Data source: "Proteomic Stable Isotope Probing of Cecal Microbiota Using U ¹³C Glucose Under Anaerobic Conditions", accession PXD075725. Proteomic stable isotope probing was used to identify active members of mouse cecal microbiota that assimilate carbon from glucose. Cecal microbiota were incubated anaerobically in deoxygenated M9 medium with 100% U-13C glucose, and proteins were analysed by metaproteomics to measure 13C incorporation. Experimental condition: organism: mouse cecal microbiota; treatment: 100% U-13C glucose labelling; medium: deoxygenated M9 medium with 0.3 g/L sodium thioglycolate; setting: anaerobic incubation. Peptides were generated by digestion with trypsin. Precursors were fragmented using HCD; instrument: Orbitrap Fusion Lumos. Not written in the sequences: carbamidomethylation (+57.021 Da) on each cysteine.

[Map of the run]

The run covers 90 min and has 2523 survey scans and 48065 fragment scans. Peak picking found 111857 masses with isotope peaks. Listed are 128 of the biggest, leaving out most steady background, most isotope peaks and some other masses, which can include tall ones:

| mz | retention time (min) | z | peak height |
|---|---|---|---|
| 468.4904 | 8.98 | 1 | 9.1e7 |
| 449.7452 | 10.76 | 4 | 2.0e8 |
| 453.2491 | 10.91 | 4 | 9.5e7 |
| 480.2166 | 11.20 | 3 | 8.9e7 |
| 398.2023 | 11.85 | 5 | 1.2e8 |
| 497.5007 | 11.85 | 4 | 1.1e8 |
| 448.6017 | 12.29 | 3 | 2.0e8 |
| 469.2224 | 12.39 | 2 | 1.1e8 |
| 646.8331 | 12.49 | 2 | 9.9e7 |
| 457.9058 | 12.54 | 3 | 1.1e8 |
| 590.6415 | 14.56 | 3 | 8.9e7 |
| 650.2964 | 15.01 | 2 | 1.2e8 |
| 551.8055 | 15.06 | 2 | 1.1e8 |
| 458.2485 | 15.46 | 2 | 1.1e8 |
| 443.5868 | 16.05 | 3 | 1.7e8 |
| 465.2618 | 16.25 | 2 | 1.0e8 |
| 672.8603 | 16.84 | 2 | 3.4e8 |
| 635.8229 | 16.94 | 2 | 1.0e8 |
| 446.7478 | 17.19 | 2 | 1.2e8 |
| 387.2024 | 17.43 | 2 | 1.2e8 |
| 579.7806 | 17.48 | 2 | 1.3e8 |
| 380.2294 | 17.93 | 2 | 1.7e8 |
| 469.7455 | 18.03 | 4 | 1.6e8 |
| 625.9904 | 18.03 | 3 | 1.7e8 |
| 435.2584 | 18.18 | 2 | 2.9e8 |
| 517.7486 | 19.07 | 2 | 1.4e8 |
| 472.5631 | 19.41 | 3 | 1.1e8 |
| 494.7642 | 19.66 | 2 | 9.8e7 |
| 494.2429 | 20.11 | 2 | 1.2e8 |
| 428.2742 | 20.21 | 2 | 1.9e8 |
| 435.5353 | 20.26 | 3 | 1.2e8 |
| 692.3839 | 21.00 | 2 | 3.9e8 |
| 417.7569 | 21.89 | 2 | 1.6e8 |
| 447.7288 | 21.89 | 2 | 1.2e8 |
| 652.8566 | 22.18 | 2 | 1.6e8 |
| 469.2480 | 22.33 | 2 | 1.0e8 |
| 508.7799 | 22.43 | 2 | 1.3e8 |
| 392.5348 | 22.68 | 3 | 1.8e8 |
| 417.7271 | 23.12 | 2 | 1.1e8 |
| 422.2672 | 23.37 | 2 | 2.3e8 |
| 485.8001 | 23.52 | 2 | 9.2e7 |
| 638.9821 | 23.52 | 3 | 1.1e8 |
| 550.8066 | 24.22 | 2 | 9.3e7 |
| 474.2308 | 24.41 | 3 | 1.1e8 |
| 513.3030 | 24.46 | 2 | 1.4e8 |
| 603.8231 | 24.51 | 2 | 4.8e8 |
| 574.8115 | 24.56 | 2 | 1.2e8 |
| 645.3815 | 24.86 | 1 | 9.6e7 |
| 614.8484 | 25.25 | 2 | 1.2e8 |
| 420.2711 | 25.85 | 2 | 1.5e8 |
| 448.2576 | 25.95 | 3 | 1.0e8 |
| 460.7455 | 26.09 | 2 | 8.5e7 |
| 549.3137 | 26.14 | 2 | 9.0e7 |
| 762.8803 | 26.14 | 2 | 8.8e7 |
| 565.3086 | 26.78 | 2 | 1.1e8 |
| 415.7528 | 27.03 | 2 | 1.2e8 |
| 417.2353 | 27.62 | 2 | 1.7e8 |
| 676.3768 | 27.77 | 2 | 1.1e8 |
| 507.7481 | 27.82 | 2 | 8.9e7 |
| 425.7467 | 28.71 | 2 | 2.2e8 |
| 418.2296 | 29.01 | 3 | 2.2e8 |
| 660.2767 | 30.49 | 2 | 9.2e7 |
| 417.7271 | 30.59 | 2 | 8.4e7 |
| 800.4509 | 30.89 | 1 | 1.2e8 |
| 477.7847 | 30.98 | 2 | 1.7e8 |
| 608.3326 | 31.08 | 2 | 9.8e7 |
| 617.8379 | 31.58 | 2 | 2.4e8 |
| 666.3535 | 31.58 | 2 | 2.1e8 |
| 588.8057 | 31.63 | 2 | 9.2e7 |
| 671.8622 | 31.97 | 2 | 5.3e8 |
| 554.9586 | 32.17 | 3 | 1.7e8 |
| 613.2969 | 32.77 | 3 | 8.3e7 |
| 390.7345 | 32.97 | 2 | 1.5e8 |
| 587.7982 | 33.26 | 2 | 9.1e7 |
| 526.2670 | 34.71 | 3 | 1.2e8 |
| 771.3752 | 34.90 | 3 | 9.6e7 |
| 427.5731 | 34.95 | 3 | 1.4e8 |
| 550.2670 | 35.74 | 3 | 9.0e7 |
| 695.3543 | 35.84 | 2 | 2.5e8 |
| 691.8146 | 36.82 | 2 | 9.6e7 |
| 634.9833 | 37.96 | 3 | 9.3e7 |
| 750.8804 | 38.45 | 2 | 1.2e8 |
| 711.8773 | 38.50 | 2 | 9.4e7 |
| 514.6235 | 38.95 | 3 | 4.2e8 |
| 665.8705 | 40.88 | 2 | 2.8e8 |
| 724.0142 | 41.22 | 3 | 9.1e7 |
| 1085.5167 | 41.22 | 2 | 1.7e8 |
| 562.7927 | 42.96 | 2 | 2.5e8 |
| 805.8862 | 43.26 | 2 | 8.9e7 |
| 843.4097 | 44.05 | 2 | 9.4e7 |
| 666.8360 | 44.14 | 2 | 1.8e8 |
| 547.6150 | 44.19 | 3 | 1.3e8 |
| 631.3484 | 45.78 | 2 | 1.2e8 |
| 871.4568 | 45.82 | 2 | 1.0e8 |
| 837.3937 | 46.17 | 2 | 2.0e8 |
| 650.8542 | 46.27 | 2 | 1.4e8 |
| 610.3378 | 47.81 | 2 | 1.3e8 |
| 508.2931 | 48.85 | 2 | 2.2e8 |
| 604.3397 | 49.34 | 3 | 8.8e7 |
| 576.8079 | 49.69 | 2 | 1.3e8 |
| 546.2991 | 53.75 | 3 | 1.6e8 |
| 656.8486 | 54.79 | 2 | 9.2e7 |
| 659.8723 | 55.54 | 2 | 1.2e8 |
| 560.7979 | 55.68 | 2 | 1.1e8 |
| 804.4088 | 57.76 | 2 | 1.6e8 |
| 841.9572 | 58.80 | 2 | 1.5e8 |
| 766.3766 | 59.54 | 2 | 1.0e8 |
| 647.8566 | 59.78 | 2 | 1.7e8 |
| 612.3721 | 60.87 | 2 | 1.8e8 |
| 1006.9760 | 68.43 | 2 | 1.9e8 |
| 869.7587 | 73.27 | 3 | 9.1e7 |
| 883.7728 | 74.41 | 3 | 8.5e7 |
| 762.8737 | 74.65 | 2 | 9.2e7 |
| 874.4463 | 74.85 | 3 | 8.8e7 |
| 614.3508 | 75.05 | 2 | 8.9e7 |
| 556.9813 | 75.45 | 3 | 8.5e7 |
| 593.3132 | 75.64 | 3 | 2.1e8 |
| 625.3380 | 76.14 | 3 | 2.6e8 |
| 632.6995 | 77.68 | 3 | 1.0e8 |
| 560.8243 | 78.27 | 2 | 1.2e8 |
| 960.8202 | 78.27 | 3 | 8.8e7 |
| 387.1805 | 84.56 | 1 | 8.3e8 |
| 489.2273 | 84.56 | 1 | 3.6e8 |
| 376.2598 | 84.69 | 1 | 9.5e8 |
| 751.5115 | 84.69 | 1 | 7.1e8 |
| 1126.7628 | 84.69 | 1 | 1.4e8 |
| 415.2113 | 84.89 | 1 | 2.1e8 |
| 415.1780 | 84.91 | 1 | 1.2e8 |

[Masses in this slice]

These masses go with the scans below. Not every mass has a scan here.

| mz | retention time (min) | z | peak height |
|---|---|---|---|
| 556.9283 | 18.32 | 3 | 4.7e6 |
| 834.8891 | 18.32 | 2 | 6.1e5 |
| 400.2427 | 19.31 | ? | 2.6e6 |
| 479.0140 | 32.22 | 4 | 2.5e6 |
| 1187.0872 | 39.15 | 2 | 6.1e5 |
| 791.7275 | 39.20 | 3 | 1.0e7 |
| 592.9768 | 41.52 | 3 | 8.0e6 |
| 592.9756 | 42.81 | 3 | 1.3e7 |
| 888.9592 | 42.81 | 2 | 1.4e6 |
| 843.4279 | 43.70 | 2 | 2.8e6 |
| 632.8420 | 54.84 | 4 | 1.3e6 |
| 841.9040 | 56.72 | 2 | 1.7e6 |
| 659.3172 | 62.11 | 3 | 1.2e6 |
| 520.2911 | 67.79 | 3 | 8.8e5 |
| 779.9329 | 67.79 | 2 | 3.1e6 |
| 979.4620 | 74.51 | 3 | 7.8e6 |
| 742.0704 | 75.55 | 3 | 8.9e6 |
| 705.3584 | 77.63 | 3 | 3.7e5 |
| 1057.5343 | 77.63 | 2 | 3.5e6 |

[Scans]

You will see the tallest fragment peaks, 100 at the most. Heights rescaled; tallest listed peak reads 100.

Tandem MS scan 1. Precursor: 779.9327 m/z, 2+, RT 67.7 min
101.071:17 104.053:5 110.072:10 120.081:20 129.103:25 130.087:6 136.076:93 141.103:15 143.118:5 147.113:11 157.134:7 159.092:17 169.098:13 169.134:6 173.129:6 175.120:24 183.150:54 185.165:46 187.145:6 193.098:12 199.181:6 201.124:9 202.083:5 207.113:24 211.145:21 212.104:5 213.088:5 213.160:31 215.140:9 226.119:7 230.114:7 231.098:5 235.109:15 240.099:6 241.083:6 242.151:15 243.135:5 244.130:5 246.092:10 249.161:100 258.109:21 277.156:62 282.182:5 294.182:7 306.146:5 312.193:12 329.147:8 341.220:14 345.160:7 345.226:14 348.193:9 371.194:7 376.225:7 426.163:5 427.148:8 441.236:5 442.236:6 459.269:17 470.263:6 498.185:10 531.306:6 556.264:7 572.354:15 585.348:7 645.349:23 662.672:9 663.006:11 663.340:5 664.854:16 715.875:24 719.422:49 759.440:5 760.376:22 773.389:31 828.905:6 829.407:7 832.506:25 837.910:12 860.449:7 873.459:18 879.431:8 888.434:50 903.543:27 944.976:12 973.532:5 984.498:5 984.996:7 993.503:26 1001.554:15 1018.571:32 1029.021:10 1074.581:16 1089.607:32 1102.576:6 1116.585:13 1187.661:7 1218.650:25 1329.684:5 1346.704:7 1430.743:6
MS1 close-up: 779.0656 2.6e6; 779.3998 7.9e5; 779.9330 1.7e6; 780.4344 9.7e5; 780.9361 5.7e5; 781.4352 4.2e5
Peak labels: 101.071 [Q immonium], 120.081 [F immonium], 175.120 [y1], 185.165 [a2], 213.160 [b2], 258.109 [internal ADA], 329.147 [internal QEA], 341.220 [b3], 345.226 [y3], 371.194 [internal LQE], 459.269 [y4], 470.263 [b4], 572.354 [y5], 664.854 [y12-H2O++], 719.422 [y6], 832.506 [y7], 903.543 [y8], 1001.554 [y9-NH3], 1018.571 [y9], 1089.607 [y10], 1218.650 [y11], 1329.684 [y12-NH3], 1346.704 [y12]
Peptide matches:
1) VLQEADAIFINGLR [confident]

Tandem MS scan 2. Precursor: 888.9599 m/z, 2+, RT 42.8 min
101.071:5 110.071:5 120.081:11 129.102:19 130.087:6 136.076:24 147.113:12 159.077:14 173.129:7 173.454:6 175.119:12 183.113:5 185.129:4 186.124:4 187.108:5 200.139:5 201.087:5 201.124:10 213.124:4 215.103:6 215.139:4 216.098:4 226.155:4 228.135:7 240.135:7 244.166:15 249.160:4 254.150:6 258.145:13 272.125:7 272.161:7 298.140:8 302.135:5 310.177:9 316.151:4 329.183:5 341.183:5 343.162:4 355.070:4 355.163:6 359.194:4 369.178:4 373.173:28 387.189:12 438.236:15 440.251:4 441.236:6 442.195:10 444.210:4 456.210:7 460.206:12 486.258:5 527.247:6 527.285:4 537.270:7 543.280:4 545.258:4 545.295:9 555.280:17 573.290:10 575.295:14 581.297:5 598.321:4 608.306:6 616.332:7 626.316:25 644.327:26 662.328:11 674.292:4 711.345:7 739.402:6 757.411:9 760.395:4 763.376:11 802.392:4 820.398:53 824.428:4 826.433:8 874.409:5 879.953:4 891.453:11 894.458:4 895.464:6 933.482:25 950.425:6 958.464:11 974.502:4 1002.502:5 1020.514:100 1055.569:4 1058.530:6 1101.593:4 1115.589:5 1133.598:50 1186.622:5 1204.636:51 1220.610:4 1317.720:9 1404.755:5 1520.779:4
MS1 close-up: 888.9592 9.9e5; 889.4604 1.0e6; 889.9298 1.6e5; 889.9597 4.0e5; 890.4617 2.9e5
Peak labels: 110.071 [H immonium], 129.102 [y1-H2O], 130.087 [y1-NH3], 136.076 [Y immonium], 147.113 [y1], 159.077 [b2], 173.129 [internal SL-CO], 183.113 [internal SL-H2O], 185.129 [internal LA], 187.108 [internal VD-CO], 201.124 [internal SL], 215.103 [internal VD], 240.135 [b3-H2O], 254.150 [internal SLA-H2O], 258.145 [b3], 272.125 [internal GVD], 272.161 [internal SLA], 298.140 [internal DSL-H2O], 302.135 [internal VDS], 310.177 [y2], 316.151 [internal DSL], 355.163 [b4-H2O], 359.194 [internal SIGT], 373.173 [b4], 387.189 [internal DSLA], 438.236 [y4], 442.195 [b5-H2O], 460.206 [b5], 545.295 [a6], 555.280 [b6-H2O], 573.290 [b6], 575.295 [y5], 616.332 [a7], 626.316 [b7-H2O], 644.327 [b7], 662.328 [y6], 739.402 [b8-H2O], 757.411 [b8], 760.395 [y15++], 763.376 [y7], 802.392 [y8-H2O], 820.398 [y8], 826.433 [b9-H2O], 879.953 [prec-H2O++], 933.482 [y9], 1002.502 [y10-H2O], 1020.514 [y10], 1115.589 [b12], 1133.598 [y11], 1186.622 [y12-H2O], 1204.636 [y12], 1317.720 [y13], 1404.755 [y14]
Peptide matches:
1) TGVDSLAISIGTSHGAYK [confident]

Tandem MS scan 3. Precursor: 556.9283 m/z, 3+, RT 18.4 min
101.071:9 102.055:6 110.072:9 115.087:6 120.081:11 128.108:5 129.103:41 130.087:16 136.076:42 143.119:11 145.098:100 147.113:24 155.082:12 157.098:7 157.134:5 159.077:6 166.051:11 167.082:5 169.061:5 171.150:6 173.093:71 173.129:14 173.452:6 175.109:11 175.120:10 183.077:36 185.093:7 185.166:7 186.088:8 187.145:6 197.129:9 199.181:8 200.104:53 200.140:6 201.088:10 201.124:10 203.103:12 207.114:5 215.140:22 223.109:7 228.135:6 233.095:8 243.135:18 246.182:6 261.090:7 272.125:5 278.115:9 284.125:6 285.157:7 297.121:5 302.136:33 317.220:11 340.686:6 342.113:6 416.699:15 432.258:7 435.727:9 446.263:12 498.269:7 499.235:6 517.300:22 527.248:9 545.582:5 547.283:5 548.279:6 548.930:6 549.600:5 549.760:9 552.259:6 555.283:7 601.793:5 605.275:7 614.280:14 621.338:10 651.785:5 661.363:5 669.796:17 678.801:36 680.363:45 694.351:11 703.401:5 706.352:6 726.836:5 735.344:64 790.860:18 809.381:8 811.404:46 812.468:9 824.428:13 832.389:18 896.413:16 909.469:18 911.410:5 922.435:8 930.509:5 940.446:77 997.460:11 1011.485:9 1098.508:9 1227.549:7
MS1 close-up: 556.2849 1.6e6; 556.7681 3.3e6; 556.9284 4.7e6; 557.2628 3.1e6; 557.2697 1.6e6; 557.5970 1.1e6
Peak labels: 101.071 [Q immonium], 102.055 [E immonium], 120.081 [F immonium], 129.103 [y1-H2O], 130.087 [y1-NH3], 147.113 [y1], 183.077 [b2-NH3], 200.104 [b2], 432.258 [y3], 499.235 [y8++], 547.283 [y4], 549.760 [y9++], 605.275 [y10-H2O++], 614.280 [y10++], 669.796 [y11-H2O++], 678.801 [y11++], 694.351 [y5], 726.836 [y12-NH3++], 735.344 [y12++], 790.860 [y13-NH3++], 809.381 [y6], 896.413 [y7], 997.460 [y8], 1098.508 [y9], 1227.549 [y10]
Peptide matches:
1) AQIEETTSDFDREK [confident]
Another precursor seems to contribute: TAEMYAEAVK [z=2] - 173.093 [b2], 246.182 [y2], 302.136 [b3], 317.220 [y3], 446.263 [y4], 517.300 [y5], 680.363 [y6], 811.404 [y7], 940.446 [y8], 1011.485 [y9]

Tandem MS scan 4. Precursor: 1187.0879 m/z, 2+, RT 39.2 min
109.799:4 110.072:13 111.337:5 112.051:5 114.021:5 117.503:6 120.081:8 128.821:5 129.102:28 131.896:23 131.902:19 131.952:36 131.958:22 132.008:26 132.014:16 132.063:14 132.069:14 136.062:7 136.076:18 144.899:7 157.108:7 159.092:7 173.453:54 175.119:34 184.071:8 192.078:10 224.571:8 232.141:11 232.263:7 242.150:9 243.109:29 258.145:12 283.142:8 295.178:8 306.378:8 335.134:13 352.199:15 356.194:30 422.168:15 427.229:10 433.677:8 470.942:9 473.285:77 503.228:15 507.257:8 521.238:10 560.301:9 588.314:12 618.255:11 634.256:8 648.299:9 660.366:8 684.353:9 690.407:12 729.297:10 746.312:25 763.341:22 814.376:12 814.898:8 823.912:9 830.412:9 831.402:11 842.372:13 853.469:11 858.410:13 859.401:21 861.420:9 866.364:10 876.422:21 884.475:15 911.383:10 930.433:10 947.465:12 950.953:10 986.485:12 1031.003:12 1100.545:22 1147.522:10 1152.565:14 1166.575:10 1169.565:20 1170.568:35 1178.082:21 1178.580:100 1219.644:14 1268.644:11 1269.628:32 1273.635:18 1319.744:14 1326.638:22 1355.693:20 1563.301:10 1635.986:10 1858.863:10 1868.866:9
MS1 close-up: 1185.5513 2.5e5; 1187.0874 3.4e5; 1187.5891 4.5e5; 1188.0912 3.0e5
Peak labels: 136.076 [Y immonium], 157.108 [y1-H2O], 159.092 [W immonium], 175.119 [y1], 232.141 [y2], 473.285 [y4], 588.314 [y5], 814.898 [y14-NH3++], 830.412 [y7], 884.475 [b7], 950.953 [b16++], 1100.545 [y10], 1178.082 [prec-H2O++], 1178.580 [prec-NH3++], 1273.635 [b10], 1326.638 [y12]
Peptide matches:
1) WLSNNIRYPEAAQQNDIQGR [fairly confident]

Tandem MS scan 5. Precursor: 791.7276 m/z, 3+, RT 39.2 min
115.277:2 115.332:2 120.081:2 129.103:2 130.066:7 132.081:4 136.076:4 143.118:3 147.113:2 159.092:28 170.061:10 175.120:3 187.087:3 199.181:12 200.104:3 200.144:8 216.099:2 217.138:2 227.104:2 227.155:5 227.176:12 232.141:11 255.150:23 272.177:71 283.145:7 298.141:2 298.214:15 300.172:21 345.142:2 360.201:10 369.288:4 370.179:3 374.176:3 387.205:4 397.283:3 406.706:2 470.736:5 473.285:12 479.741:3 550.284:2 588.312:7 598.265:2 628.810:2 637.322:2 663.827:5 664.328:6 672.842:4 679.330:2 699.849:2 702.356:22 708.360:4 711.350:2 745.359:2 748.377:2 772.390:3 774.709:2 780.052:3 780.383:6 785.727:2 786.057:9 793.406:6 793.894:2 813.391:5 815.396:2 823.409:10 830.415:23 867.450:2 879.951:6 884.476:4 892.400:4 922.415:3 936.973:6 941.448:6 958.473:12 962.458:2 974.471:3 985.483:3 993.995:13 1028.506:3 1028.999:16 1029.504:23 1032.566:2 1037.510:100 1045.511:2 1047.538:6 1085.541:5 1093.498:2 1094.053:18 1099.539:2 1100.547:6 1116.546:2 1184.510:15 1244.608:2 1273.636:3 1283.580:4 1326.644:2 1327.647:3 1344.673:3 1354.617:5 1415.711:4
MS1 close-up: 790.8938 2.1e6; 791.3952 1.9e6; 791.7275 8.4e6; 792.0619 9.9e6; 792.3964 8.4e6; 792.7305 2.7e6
The same neutral mass as scan 4, at another charge and at about the same time. The peaks in common include scan 4's b10, y1, y2, y4, y5, y7, y10 and y12.
Peak labels: 136.076 [Y immonium], 159.092 [W immonium], 175.120 [y1], 200.104 [internal AQ], 227.104 [internal PE], 232.141 [y2], 272.177 [a2], 298.141 [internal PEA], 300.172 [b2], 360.201 [y3], 387.205 [b3], 406.706 [y7-H2O++], 470.736 [y8-H2O++], 473.285 [y4], 479.741 [y8++], 588.312 [y5], 598.265 [b5-NH3], 628.810 [b10-NH3++], 637.322 [b10++], 663.827 [y12++], 664.328 [b11-NH3++], 672.842 [b11++], 699.849 [b12-NH3++], 702.356 [y6], 708.360 [b12++], 711.350 [b6-NH3], 745.359 [y13++], 772.390 [b13++], 785.727 [prec-H2O+++], 786.057 [prec-NH3+++], 813.391 [y7-NH3], 823.409 [y14++], 830.415 [y7], 867.450 [b7-NH3], 879.951 [y15++], 884.476 [b7], 936.973 [y16++], 941.448 [y8-NH3], 958.473 [y8], 985.483 [y17-NH3++], 993.995 [y17++], 1028.506 [y18-H2O++], 1028.999 [y18-NH3++], 1029.504 [y9], 1037.510 [y18++], 1047.538 [b8], 1085.541 [y19-NH3++], 1094.053 [y19++], 1100.547 [y10], 1273.636 [b10], 1326.644 [y12], 1327.647 [b11-NH3], 1344.673 [b11], 1415.711 [b12]
Peptide matches:
1) WLSNNIRYPEAAQQNDIQGR [confident]
Another precursor seems to contribute: ILAVFDNEETGSGTK [z=2] - 147.113 [y1], 227.176 [b2], 298.214 [b3], 397.283 [b4], 550.284 [y6], 679.330 [y7], 922.415 [y9], 1184.510 [y11], 1283.580 [y12], 1354.617 [y13]

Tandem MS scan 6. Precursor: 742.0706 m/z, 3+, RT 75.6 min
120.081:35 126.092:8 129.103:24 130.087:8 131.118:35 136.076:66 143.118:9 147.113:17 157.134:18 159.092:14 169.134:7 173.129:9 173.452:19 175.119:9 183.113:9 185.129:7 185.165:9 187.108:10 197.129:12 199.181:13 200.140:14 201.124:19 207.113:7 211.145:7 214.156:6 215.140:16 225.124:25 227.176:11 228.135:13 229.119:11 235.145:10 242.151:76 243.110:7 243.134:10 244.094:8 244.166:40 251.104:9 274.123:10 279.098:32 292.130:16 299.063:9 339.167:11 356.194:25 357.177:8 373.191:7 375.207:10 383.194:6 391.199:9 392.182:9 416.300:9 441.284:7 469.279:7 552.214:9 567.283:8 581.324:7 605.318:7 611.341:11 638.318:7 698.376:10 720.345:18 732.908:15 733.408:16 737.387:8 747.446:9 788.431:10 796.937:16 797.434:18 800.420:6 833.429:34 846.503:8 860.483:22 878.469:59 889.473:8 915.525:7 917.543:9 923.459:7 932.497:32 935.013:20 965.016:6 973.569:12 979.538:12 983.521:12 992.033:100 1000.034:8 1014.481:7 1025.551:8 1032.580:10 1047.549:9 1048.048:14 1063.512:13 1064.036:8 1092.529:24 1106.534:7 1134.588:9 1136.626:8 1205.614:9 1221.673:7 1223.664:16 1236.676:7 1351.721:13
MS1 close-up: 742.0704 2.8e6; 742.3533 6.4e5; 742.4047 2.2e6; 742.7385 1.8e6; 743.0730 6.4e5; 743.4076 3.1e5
Peak labels: 129.103 [y1-H2O], 130.087 [y1-NH3], 136.076 [Y immonium], 147.113 [y1], 200.140 [y3-NH3++], 214.156 [a2], 225.124 [b2-NH3], 242.151 [b2], 339.167 [b3-NH3], 356.194 [b3], 391.199 [internal NLY], 416.300 [y3], 441.284 [a4], 469.279 [b4], 732.908 [y12++], 733.408 [y12++ 13C], 788.431 [y13-NH3++], 796.937 [y13++], 797.434 [y13++ 13C], 860.483 [y7], 878.469 [y14++], 935.013 [y15++], 973.569 [y8], 992.033 [y16++], 1047.549 [y17-NH3++], 1048.048 [y17-NH3++ 13C], 1136.626 [y9], 1223.664 [y10], 1351.721 [y11]
Peptide matches:
1) LQNLYQLQSYLSEIDRIK [confident]

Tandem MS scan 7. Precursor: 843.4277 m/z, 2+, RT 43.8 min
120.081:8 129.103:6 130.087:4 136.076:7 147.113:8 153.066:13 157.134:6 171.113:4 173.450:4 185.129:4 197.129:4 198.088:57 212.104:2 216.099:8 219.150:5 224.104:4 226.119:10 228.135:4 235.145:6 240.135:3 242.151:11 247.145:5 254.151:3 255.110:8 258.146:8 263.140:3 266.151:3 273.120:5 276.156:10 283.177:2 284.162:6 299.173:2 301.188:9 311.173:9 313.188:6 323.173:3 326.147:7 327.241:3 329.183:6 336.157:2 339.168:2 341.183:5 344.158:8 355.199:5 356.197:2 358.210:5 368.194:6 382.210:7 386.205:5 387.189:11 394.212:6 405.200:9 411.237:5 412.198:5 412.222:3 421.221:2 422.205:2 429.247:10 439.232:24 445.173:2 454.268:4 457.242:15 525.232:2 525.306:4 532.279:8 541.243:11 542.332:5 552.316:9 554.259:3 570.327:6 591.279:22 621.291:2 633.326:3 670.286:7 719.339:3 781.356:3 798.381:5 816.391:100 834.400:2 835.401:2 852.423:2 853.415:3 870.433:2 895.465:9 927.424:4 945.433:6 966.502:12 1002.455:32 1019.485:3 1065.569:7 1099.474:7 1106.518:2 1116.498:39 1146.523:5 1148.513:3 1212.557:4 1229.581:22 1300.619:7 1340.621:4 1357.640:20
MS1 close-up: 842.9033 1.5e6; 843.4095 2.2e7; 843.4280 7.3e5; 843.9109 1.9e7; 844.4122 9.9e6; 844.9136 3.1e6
Peak labels: 136.076 [Y immonium], 235.145 [a2], 263.140 [b2], 439.232 [y8-H2O++], 621.291 [b6], 895.465 [y8], 966.502 [y9], 1065.569 [y10]
Peptide matches:
1) VYSGDVVAGSYVLNSR [tentative]
Another precursor seems to contribute: GSALGALNGEPQWEEK [z=2] - 147.113 [y1], 216.099 [b3], 276.156 [y2], 329.183 [b4], 386.205 [b5], 405.200 [y3], 457.242 [b6], 570.327 [b7], 591.279 [y4], 719.339 [y5], 816.391 [y6], 870.433 [b10], 945.433 [y7], 1002.455 [y8], 1116.498 [y9], 1229.581 [y10], 1300.619 [y11], 1357.640 [y12]

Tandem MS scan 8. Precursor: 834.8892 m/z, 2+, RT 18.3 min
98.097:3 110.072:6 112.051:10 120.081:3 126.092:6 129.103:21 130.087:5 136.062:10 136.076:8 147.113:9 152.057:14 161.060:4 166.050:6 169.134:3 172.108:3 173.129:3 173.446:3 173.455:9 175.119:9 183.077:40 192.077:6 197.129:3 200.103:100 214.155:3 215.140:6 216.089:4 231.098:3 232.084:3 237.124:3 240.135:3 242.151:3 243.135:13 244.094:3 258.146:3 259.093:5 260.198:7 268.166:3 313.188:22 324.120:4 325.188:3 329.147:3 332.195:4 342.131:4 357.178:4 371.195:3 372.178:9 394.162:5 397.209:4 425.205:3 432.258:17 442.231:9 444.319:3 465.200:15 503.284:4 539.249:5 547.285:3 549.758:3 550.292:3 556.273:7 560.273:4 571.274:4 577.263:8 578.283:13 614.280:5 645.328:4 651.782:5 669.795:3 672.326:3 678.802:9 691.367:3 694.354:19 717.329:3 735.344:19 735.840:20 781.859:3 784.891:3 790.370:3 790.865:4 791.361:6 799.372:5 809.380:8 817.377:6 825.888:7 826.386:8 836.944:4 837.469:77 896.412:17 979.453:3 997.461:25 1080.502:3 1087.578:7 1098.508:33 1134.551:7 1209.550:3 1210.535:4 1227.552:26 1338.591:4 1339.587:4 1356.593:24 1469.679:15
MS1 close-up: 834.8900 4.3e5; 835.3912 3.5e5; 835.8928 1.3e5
Same neutral mass as scan 3, in a different charge state and at about the same time. The peaks in common include that scan's y7, y8, y9, y9++, y10, y10++, y11++ and y12++.
Peak labels: 120.081 [F immonium], 129.103 [y1-H2O], 130.087 [y1-NH3], 147.113 [y1], 172.108 [a2], 183.077 [b2-NH3], 200.103 [b2], 214.155 [internal QI-CO], 215.140 [internal IE-CO], 231.098 [internal ET], 242.151 [internal QI], 243.135 [internal IE], 258.146 [y2-H2O], 259.093 [internal EE], 313.188 [b3], 371.195 [internal QIE], 372.178 [internal IEE], 425.205 [b4-NH3], 432.258 [y3], 442.231 [b4], 547.285 [y4], 549.758 [y9++], 571.274 [b5], 614.280 [y10++], 669.795 [y11-H2O++], 672.326 [b6], 678.802 [y11++], 694.354 [y5], 735.344 [y12++], 735.840 [y12++ 13C], 790.370 [y13-H2O++], 790.865 [y13-NH3++], 791.361 [y13-NH3++ 13C], 799.372 [y13++], 809.380 [y6], 825.888 [prec-H2O++], 826.386 [prec-H2O++ 13C], 896.412 [y7], 979.453 [y8-H2O], 997.461 [y8], 1080.502 [y9-H2O], 1098.508 [y9], 1209.550 [y10-H2O], 1210.535 [y10-NH3], 1227.552 [y10], 1338.591 [y11-H2O], 1339.587 [y11-H2O 13C], 1356.593 [y11], 1469.679 [y12]
Peptide matches:
1) AQIEETTSDFDREK [confident]

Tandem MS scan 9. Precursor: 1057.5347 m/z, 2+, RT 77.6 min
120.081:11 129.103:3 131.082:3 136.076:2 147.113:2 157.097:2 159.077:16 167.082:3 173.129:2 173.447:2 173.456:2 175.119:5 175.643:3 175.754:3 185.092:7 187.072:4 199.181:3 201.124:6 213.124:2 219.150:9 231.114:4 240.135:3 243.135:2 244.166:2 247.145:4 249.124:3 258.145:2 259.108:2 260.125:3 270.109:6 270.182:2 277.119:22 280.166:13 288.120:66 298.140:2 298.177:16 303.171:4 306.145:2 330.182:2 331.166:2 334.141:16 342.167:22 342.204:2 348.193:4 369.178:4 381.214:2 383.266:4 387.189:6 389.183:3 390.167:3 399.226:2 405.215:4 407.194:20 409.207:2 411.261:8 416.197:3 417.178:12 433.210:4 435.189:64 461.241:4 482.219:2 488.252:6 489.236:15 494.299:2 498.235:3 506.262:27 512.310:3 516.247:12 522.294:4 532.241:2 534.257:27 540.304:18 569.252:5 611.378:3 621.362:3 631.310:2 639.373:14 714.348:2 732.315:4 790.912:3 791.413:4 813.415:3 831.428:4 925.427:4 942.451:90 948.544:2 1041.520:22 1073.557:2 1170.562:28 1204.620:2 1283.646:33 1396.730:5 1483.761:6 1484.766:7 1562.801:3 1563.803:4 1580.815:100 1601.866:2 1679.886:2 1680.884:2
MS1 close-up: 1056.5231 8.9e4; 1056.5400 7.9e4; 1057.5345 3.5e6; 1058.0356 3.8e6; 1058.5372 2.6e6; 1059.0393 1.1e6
Peak labels: 120.081 [F immonium], 131.082 [a2], 136.076 [Y immonium], 157.097 [internal PS-CO], 159.077 [b2], 167.082 [internal PS-H2O], 173.129 [internal SI-CO], 175.119 [y1], 185.092 [internal PS], 187.072 [internal GE], 201.124 [internal SI], 219.150 [internal FV-CO], 243.135 [internal IE], 247.145 [internal FV], 249.124 [internal EF-CO], 259.108 [internal EF-H2O], 260.125 [a3], 270.109 [b3-H2O], 277.119 [internal EF], 280.166 [internal PSI-H2O], 288.120 [b3], 298.177 [internal PSI], 334.141 [internal GEF], 342.204 [internal IEV], 407.194 [a4], 411.261 [internal PSII], 417.178 [b4-H2O], 433.210 [internal GEFV], 435.189 [b4], 461.241 [internal PIYS], 482.219 [y3], 506.262 [a5], 516.247 [b5-H2O], 534.257 [b5], 540.304 [internal PSIIE], 569.252 [y4], 631.310 [b6], 639.373 [internal PSIIEV], 732.315 [y5], 790.912 [y13++], 791.413 [y13++ 13C], 813.415 [b8-H2O], 831.428 [b8], 925.427 [y7-NH3], 942.451 [y7], 1041.520 [y8], 1073.557 [b10], 1170.562 [y9], 1283.646 [y10], 1396.730 [y11], 1483.761 [y12], 1484.766 [y12 13C], 1562.801 [y13-H2O], 1563.803 [y13-NH3], 1580.815 [y13], 1679.886 [y14], 1680.884 [y14 13C]
Peptide matches:
1) TGEFVPSIIEVPIYSCFR [confident]

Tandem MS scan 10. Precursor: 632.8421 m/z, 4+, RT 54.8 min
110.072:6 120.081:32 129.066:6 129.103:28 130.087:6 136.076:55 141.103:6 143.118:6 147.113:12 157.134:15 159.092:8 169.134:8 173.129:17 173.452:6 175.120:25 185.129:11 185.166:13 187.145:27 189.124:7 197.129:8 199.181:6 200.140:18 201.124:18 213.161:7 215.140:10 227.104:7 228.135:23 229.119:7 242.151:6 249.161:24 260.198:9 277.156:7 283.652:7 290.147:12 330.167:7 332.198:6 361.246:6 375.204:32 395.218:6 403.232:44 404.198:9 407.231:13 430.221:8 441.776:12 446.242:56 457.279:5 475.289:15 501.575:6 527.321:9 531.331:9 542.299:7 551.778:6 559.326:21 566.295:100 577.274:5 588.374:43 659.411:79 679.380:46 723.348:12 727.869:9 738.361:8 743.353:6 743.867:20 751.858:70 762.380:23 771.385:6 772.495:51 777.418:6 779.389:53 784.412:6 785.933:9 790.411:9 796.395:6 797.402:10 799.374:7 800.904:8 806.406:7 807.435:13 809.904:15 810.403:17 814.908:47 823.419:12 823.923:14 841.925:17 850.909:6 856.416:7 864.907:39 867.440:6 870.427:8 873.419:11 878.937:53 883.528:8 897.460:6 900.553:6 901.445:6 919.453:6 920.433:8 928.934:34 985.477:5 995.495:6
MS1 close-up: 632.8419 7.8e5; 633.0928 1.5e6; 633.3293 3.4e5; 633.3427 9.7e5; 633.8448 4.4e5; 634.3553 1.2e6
Peak labels: none
Peptide matches: unassigned

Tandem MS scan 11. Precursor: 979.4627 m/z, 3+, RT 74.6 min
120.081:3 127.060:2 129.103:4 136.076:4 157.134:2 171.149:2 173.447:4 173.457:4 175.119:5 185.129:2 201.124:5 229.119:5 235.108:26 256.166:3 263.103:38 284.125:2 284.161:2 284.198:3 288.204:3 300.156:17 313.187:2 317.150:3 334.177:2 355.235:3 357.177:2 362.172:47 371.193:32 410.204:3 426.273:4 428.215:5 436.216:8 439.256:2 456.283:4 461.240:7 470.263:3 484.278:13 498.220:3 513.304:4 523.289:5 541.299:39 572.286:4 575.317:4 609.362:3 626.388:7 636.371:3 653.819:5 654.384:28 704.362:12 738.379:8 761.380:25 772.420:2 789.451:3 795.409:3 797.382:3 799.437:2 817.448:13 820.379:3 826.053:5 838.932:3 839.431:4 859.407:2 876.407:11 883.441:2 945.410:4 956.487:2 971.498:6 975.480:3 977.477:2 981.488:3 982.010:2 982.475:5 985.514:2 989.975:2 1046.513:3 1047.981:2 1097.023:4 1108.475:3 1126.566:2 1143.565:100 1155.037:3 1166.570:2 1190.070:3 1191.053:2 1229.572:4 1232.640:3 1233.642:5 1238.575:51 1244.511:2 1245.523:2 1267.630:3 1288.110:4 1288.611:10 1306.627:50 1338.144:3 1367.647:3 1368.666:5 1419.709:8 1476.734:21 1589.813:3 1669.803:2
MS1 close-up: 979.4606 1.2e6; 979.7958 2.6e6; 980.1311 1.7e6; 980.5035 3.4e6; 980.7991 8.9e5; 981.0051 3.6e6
Peak labels: 120.081 [F immonium], 136.076 [Y immonium], 175.119 [y1], 235.108 [a2], 263.103 [b2], 284.125 [internal PAD], 288.204 [y2], 334.177 [a3], 362.172 [b3], 461.240 [b4], 498.220 [internal PADVD], 575.317 [y5], 738.379 [y6], 989.975 [y16++], 1097.023 [y18++], 1229.572 [y21-H2O++], 1238.575 [y21++], 1267.630 [y11], 1288.110 [y22++], 1288.611 [y22++ 13C], 1368.666 [y12]
Peptide matches:
1) DFVVPADVDYFHYTSNNTIYGTELR [confident]

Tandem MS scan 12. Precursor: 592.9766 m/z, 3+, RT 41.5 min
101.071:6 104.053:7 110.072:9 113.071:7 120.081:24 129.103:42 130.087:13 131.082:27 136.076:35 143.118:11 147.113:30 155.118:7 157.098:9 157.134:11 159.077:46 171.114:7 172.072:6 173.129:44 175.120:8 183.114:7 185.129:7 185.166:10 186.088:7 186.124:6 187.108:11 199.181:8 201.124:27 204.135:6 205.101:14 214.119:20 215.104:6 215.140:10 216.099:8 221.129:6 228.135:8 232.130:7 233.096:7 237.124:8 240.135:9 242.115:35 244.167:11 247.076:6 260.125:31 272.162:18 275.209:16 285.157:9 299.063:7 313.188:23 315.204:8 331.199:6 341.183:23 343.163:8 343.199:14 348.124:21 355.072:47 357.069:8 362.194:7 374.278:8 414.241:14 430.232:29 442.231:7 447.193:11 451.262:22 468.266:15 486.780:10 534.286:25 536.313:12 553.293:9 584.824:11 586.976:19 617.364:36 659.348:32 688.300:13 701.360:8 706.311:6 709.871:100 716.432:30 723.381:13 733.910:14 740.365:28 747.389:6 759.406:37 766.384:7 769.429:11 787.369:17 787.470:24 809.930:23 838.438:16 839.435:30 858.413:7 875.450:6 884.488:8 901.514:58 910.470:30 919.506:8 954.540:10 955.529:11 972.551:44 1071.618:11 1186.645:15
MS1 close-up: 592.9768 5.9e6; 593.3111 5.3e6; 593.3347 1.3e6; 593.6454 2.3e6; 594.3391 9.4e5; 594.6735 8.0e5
Peak labels: 104.053 [M immonium], 129.103 [y1-H2O], 130.087 [y1-NH3], 131.082 [a2], 143.118 [internal VA-CO], 147.113 [y1], 159.077 [b2], 171.114 [internal VA], 173.129 [internal TV-CO], 183.114 [internal TV-H2O], 186.088 [internal AN], 186.124 [internal VN-CO], 187.108 [internal DV-CO], 201.124 [internal TV], 205.101 [internal TM-CO], 214.119 [internal VN], 215.104 [internal DV], 232.130 [a3], 233.096 [internal TM], 242.115 [b3-H2O], 247.076 [internal MD], 260.125 [b3], 275.209 [y2], 285.157 [internal VAN], 341.183 [b4-H2O], 343.163 [internal VNE], 348.124 [internal TMD], 374.278 [y3], 442.231 [b5-H2O], 447.193 [internal VTMD], 451.262 [y8++], 486.780 [y9++], 536.313 [y10++], 584.824 [y11-H2O++], 586.976 [prec-H2O+++], 617.364 [y5], 659.348 [y12++], 688.300 [b7-H2O], 701.360 [y13-NH3++], 706.311 [b7], 709.871 [y13++], 716.432 [y6], 759.406 [y14++], 787.369 [b8-H2O], 787.470 [y7], 809.930 [y15++], 838.438 [y16++], 858.413 [b9-H2O], 884.488 [y8-NH3], 901.514 [y8], 954.540 [y9-H2O], 955.529 [y9-NH3], 972.551 [y9], 1071.618 [y10], 1186.645 [y11]
Peptide matches:
1) TGTVTMDVANAVNEVKK [confident]

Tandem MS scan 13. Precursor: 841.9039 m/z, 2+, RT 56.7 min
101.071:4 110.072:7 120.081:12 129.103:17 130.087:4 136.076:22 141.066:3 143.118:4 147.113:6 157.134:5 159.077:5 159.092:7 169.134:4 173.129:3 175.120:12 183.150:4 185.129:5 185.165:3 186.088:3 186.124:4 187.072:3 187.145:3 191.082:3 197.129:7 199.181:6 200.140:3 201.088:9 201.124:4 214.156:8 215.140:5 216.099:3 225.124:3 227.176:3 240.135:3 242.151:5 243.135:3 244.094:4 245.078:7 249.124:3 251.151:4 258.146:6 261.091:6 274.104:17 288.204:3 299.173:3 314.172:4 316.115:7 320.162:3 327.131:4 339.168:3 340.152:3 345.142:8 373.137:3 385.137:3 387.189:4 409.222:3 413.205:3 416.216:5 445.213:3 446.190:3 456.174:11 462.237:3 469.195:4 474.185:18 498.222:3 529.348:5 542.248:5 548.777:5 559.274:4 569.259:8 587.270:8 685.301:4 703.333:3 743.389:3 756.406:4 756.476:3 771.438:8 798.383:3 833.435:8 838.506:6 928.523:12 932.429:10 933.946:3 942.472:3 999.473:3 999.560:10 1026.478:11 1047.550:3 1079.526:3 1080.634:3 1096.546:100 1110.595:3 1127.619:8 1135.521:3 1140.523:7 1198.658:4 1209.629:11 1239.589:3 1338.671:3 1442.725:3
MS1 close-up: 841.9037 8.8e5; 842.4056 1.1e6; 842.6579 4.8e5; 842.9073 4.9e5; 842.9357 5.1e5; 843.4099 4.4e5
Peak labels: 120.081 [F immonium], 136.076 [Y immonium], 141.066 [b2-H2O], 157.134 [internal AL-CO], 159.077 [b2], 173.129 [internal LS-CO], 175.120 [y1], 185.129 [internal AL], 187.072 [internal DA], 201.088 [internal AE], 201.124 [internal LS], 215.140 [internal EL-CO], 225.124 [internal EL-H2O], 243.135 [internal EL], 244.094 [internal GDA], 274.104 [b3], 314.172 [internal AEL], 316.115 [internal DAE], 327.131 [b4-H2O], 345.142 [b4], 373.137 [internal GDAE], 409.222 [y3], 446.190 [a5], 456.174 [b5-H2O], 474.185 [b5], 548.777 [y10++], 559.274 [a6], 569.259 [b6-H2O], 587.270 [b6], 756.406 [y6], 942.472 [y8], 1079.526 [y10-NH3], 1096.546 [y10], 1209.629 [y11], 1338.671 [y12]
Peptide matches:
1) TGDAELPGGEYALSFR [confident]
Another precursor seems to contribute: QLDEAQAGDNIGALLR [z=2] - 242.151 [b2], 288.204 [y2], 529.348 [y5], 756.476 [y7], 928.523 [y9], 999.560 [y10], 1127.619 [y11], 1198.658 [y12], 1442.725 [y14]

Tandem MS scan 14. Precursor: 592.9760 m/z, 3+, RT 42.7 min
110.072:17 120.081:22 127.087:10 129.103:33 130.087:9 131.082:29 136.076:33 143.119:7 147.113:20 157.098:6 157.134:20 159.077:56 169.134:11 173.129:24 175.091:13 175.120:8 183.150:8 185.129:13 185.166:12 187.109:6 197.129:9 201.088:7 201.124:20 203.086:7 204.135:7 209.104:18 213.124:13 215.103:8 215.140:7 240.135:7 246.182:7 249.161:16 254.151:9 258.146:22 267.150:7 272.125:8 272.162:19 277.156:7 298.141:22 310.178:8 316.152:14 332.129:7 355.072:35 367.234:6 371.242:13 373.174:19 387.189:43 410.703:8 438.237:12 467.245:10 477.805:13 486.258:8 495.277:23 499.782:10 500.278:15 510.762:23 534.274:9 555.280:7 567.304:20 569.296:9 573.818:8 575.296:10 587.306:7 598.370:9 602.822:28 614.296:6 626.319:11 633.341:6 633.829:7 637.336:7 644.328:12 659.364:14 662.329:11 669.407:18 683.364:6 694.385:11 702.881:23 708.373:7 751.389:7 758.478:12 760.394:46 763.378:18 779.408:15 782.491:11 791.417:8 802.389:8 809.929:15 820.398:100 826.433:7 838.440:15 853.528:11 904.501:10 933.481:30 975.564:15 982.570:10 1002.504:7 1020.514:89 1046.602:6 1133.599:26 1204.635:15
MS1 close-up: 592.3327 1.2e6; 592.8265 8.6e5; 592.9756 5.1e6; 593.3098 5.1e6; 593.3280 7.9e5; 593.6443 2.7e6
The same neutral mass as scan 2, at another charge and at about the same time. Shared peaks include that scan's y6, y7, y8, y9, y10, y11, y12 and y15++.
Peak labels: 110.072 [H immonium], 129.103 [y1-H2O], 130.087 [y1-NH3], 131.082 [a2], 136.076 [Y immonium], 147.113 [y1], 157.098 [internal GV], 157.134 [internal LA-CO], 159.077 [b2], 173.129 [internal SL-CO], 185.129 [internal LA], 187.109 [internal VD-CO], 201.124 [internal SL], 215.103 [internal VD], 240.135 [b3-H2O], 254.151 [internal SLA-H2O], 258.146 [b3], 272.125 [internal GVD], 272.162 [internal SLA], 298.141 [internal DSL-H2O], 310.178 [y2], 316.152 [internal DSL], 373.174 [b4], 387.189 [internal DSLA], 410.703 [y8++], 438.237 [y4], 467.245 [y9++], 510.762 [y10++], 555.280 [b6-H2O], 567.304 [y11++], 575.296 [y5], 587.306 [prec-NH3+++], 602.822 [y12++], 626.319 [b7-H2O], 644.328 [b7], 659.364 [y13++], 662.329 [y6], 702.881 [y14++], 751.389 [y15-H2O++], 760.394 [y15++], 763.378 [y7], 802.389 [y8-H2O], 809.929 [y16++], 820.398 [y8], 826.433 [b9-H2O], 838.440 [y17++], 933.481 [y9], 1002.504 [y10-H2O], 1020.514 [y10], 1133.599 [y11], 1204.635 [y12]
Peptide matches:
1) TGVDSLAISIGTSHGAYK [confident]

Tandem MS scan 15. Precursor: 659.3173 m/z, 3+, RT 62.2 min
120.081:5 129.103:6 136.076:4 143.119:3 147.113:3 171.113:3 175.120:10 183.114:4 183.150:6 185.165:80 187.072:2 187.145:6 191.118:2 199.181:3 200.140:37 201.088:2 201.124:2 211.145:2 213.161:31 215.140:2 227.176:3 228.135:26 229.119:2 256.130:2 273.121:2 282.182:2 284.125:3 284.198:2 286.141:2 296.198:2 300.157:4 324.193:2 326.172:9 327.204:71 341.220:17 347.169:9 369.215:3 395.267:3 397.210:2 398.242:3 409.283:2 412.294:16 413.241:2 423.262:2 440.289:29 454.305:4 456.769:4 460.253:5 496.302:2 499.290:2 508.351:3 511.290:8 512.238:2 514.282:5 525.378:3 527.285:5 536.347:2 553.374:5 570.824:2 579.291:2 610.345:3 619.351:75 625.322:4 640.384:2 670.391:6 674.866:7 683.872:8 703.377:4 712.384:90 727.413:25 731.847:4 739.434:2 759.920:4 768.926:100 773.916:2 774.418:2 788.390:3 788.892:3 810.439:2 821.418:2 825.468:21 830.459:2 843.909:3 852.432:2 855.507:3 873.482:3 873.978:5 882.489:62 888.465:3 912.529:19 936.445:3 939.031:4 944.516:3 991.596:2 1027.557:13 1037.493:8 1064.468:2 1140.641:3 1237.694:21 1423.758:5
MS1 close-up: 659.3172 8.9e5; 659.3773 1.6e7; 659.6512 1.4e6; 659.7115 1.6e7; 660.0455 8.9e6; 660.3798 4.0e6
Peak labels: 120.081 [F immonium], 129.103 [y1-H2O], 147.113 [y1], 273.121 [b3], 731.847 [y13++], 788.390 [y14++], 788.892 [y14++ 13C], 843.909 [y15-NH3++], 936.445 [y17-NH3++], 1064.468 [y9]
Peptide matches:
1) SGQQLDGLIHMGNFAEMK [fairly confident]
Another precursor seems to contribute: VINILGEPIDGKGPIIGDR [z=3] - 175.120 [y1], 213.161 [b2], 327.204 [b3], 347.169 [y3], 440.289 [b4], 460.253 [y4], 553.374 [b5], 670.391 [y6], 727.413 [y7], 739.434 [b7], 855.507 [y8], 912.529 [y9], 1027.557 [y10], 1140.641 [y11], 1237.694 [y12], 1423.758 [y14]

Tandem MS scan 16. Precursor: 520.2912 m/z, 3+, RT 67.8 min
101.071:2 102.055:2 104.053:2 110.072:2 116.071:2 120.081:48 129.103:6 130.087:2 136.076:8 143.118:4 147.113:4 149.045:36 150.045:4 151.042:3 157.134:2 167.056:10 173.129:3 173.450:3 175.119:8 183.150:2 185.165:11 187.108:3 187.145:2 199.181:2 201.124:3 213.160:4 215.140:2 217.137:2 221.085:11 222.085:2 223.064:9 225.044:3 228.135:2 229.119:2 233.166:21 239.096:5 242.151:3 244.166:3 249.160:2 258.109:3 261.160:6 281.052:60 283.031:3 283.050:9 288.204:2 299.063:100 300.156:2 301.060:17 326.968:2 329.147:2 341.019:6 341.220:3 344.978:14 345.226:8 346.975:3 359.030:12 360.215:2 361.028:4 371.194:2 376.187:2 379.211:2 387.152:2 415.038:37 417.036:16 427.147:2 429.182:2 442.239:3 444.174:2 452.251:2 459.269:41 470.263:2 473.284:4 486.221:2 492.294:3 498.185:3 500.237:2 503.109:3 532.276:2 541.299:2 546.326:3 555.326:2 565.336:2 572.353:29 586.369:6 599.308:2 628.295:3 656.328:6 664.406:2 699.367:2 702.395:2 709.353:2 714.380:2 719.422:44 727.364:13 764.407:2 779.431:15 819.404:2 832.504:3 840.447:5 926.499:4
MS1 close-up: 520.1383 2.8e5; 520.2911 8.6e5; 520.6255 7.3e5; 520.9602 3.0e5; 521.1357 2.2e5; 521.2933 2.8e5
The same neutral mass as scan 1, in a different charge state and at about the same time. Shared peaks include that scan's b3, b4, y1, y3, y4, y5, y6 and y7.
Peak labels: 101.071 [Q immonium], 102.055 [E immonium], 120.081 [F immonium], 175.119 [y1], 185.165 [a2], 213.160 [b2], 258.109 [internal ADA], 288.204 [y2], 300.156 [internal DAI], 329.147 [internal QEA], 341.220 [b3], 345.226 [y3], 360.215 [y6++], 371.194 [internal LQE], 387.152 [internal EADA], 442.239 [y4-NH3], 444.174 [internal QEAD], 452.251 [b4-H2O], 459.269 [y4], 470.263 [b4], 541.299 [b5], 555.326 [y5-NH3], 572.353 [y5], 656.328 [b6], 699.367 [a7], 702.395 [y6-NH3], 709.353 [b7-H2O], 719.422 [y6], 727.364 [b7], 832.504 [y7], 840.447 [b8]
Peptide matches:
1) VLQEADAIFINGLR [confident]

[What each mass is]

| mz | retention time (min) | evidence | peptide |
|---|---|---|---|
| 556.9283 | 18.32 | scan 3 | AQIEETTSDFDREK |
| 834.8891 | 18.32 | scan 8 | AQIEETTSDFDREK |
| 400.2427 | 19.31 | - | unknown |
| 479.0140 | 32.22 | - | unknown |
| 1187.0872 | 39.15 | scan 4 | WLSNNIRYPEAAQQNDIQGR |
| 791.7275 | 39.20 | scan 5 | WLSNNIRYPEAAQQNDIQGR |
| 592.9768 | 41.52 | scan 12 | TGTVTMDVANAVNEVKK |
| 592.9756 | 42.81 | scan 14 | TGVDSLAISIGTSHGAYK |
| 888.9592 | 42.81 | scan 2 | TGVDSLAISIGTSHGAYK |
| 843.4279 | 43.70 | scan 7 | VYSGDVVAGSYVLNSR (only a guess) |
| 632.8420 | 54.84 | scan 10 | unknown |
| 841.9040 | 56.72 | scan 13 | TGDAELPGGEYALSFR |
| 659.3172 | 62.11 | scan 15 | SGQQLDGLIHMGNFAEMK |
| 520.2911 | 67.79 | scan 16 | VLQEADAIFINGLR |
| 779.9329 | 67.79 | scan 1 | VLQEADAIFINGLR |
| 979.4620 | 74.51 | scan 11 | DFVVPADVDYFHYTSNNTIYGTELR |
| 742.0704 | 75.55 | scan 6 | LQNLYQLQSYLSEIDRIK |
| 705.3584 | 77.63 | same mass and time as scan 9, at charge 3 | TGEFVPSIIEVPIYSCFR |
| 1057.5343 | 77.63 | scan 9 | TGEFVPSIIEVPIYSCFR |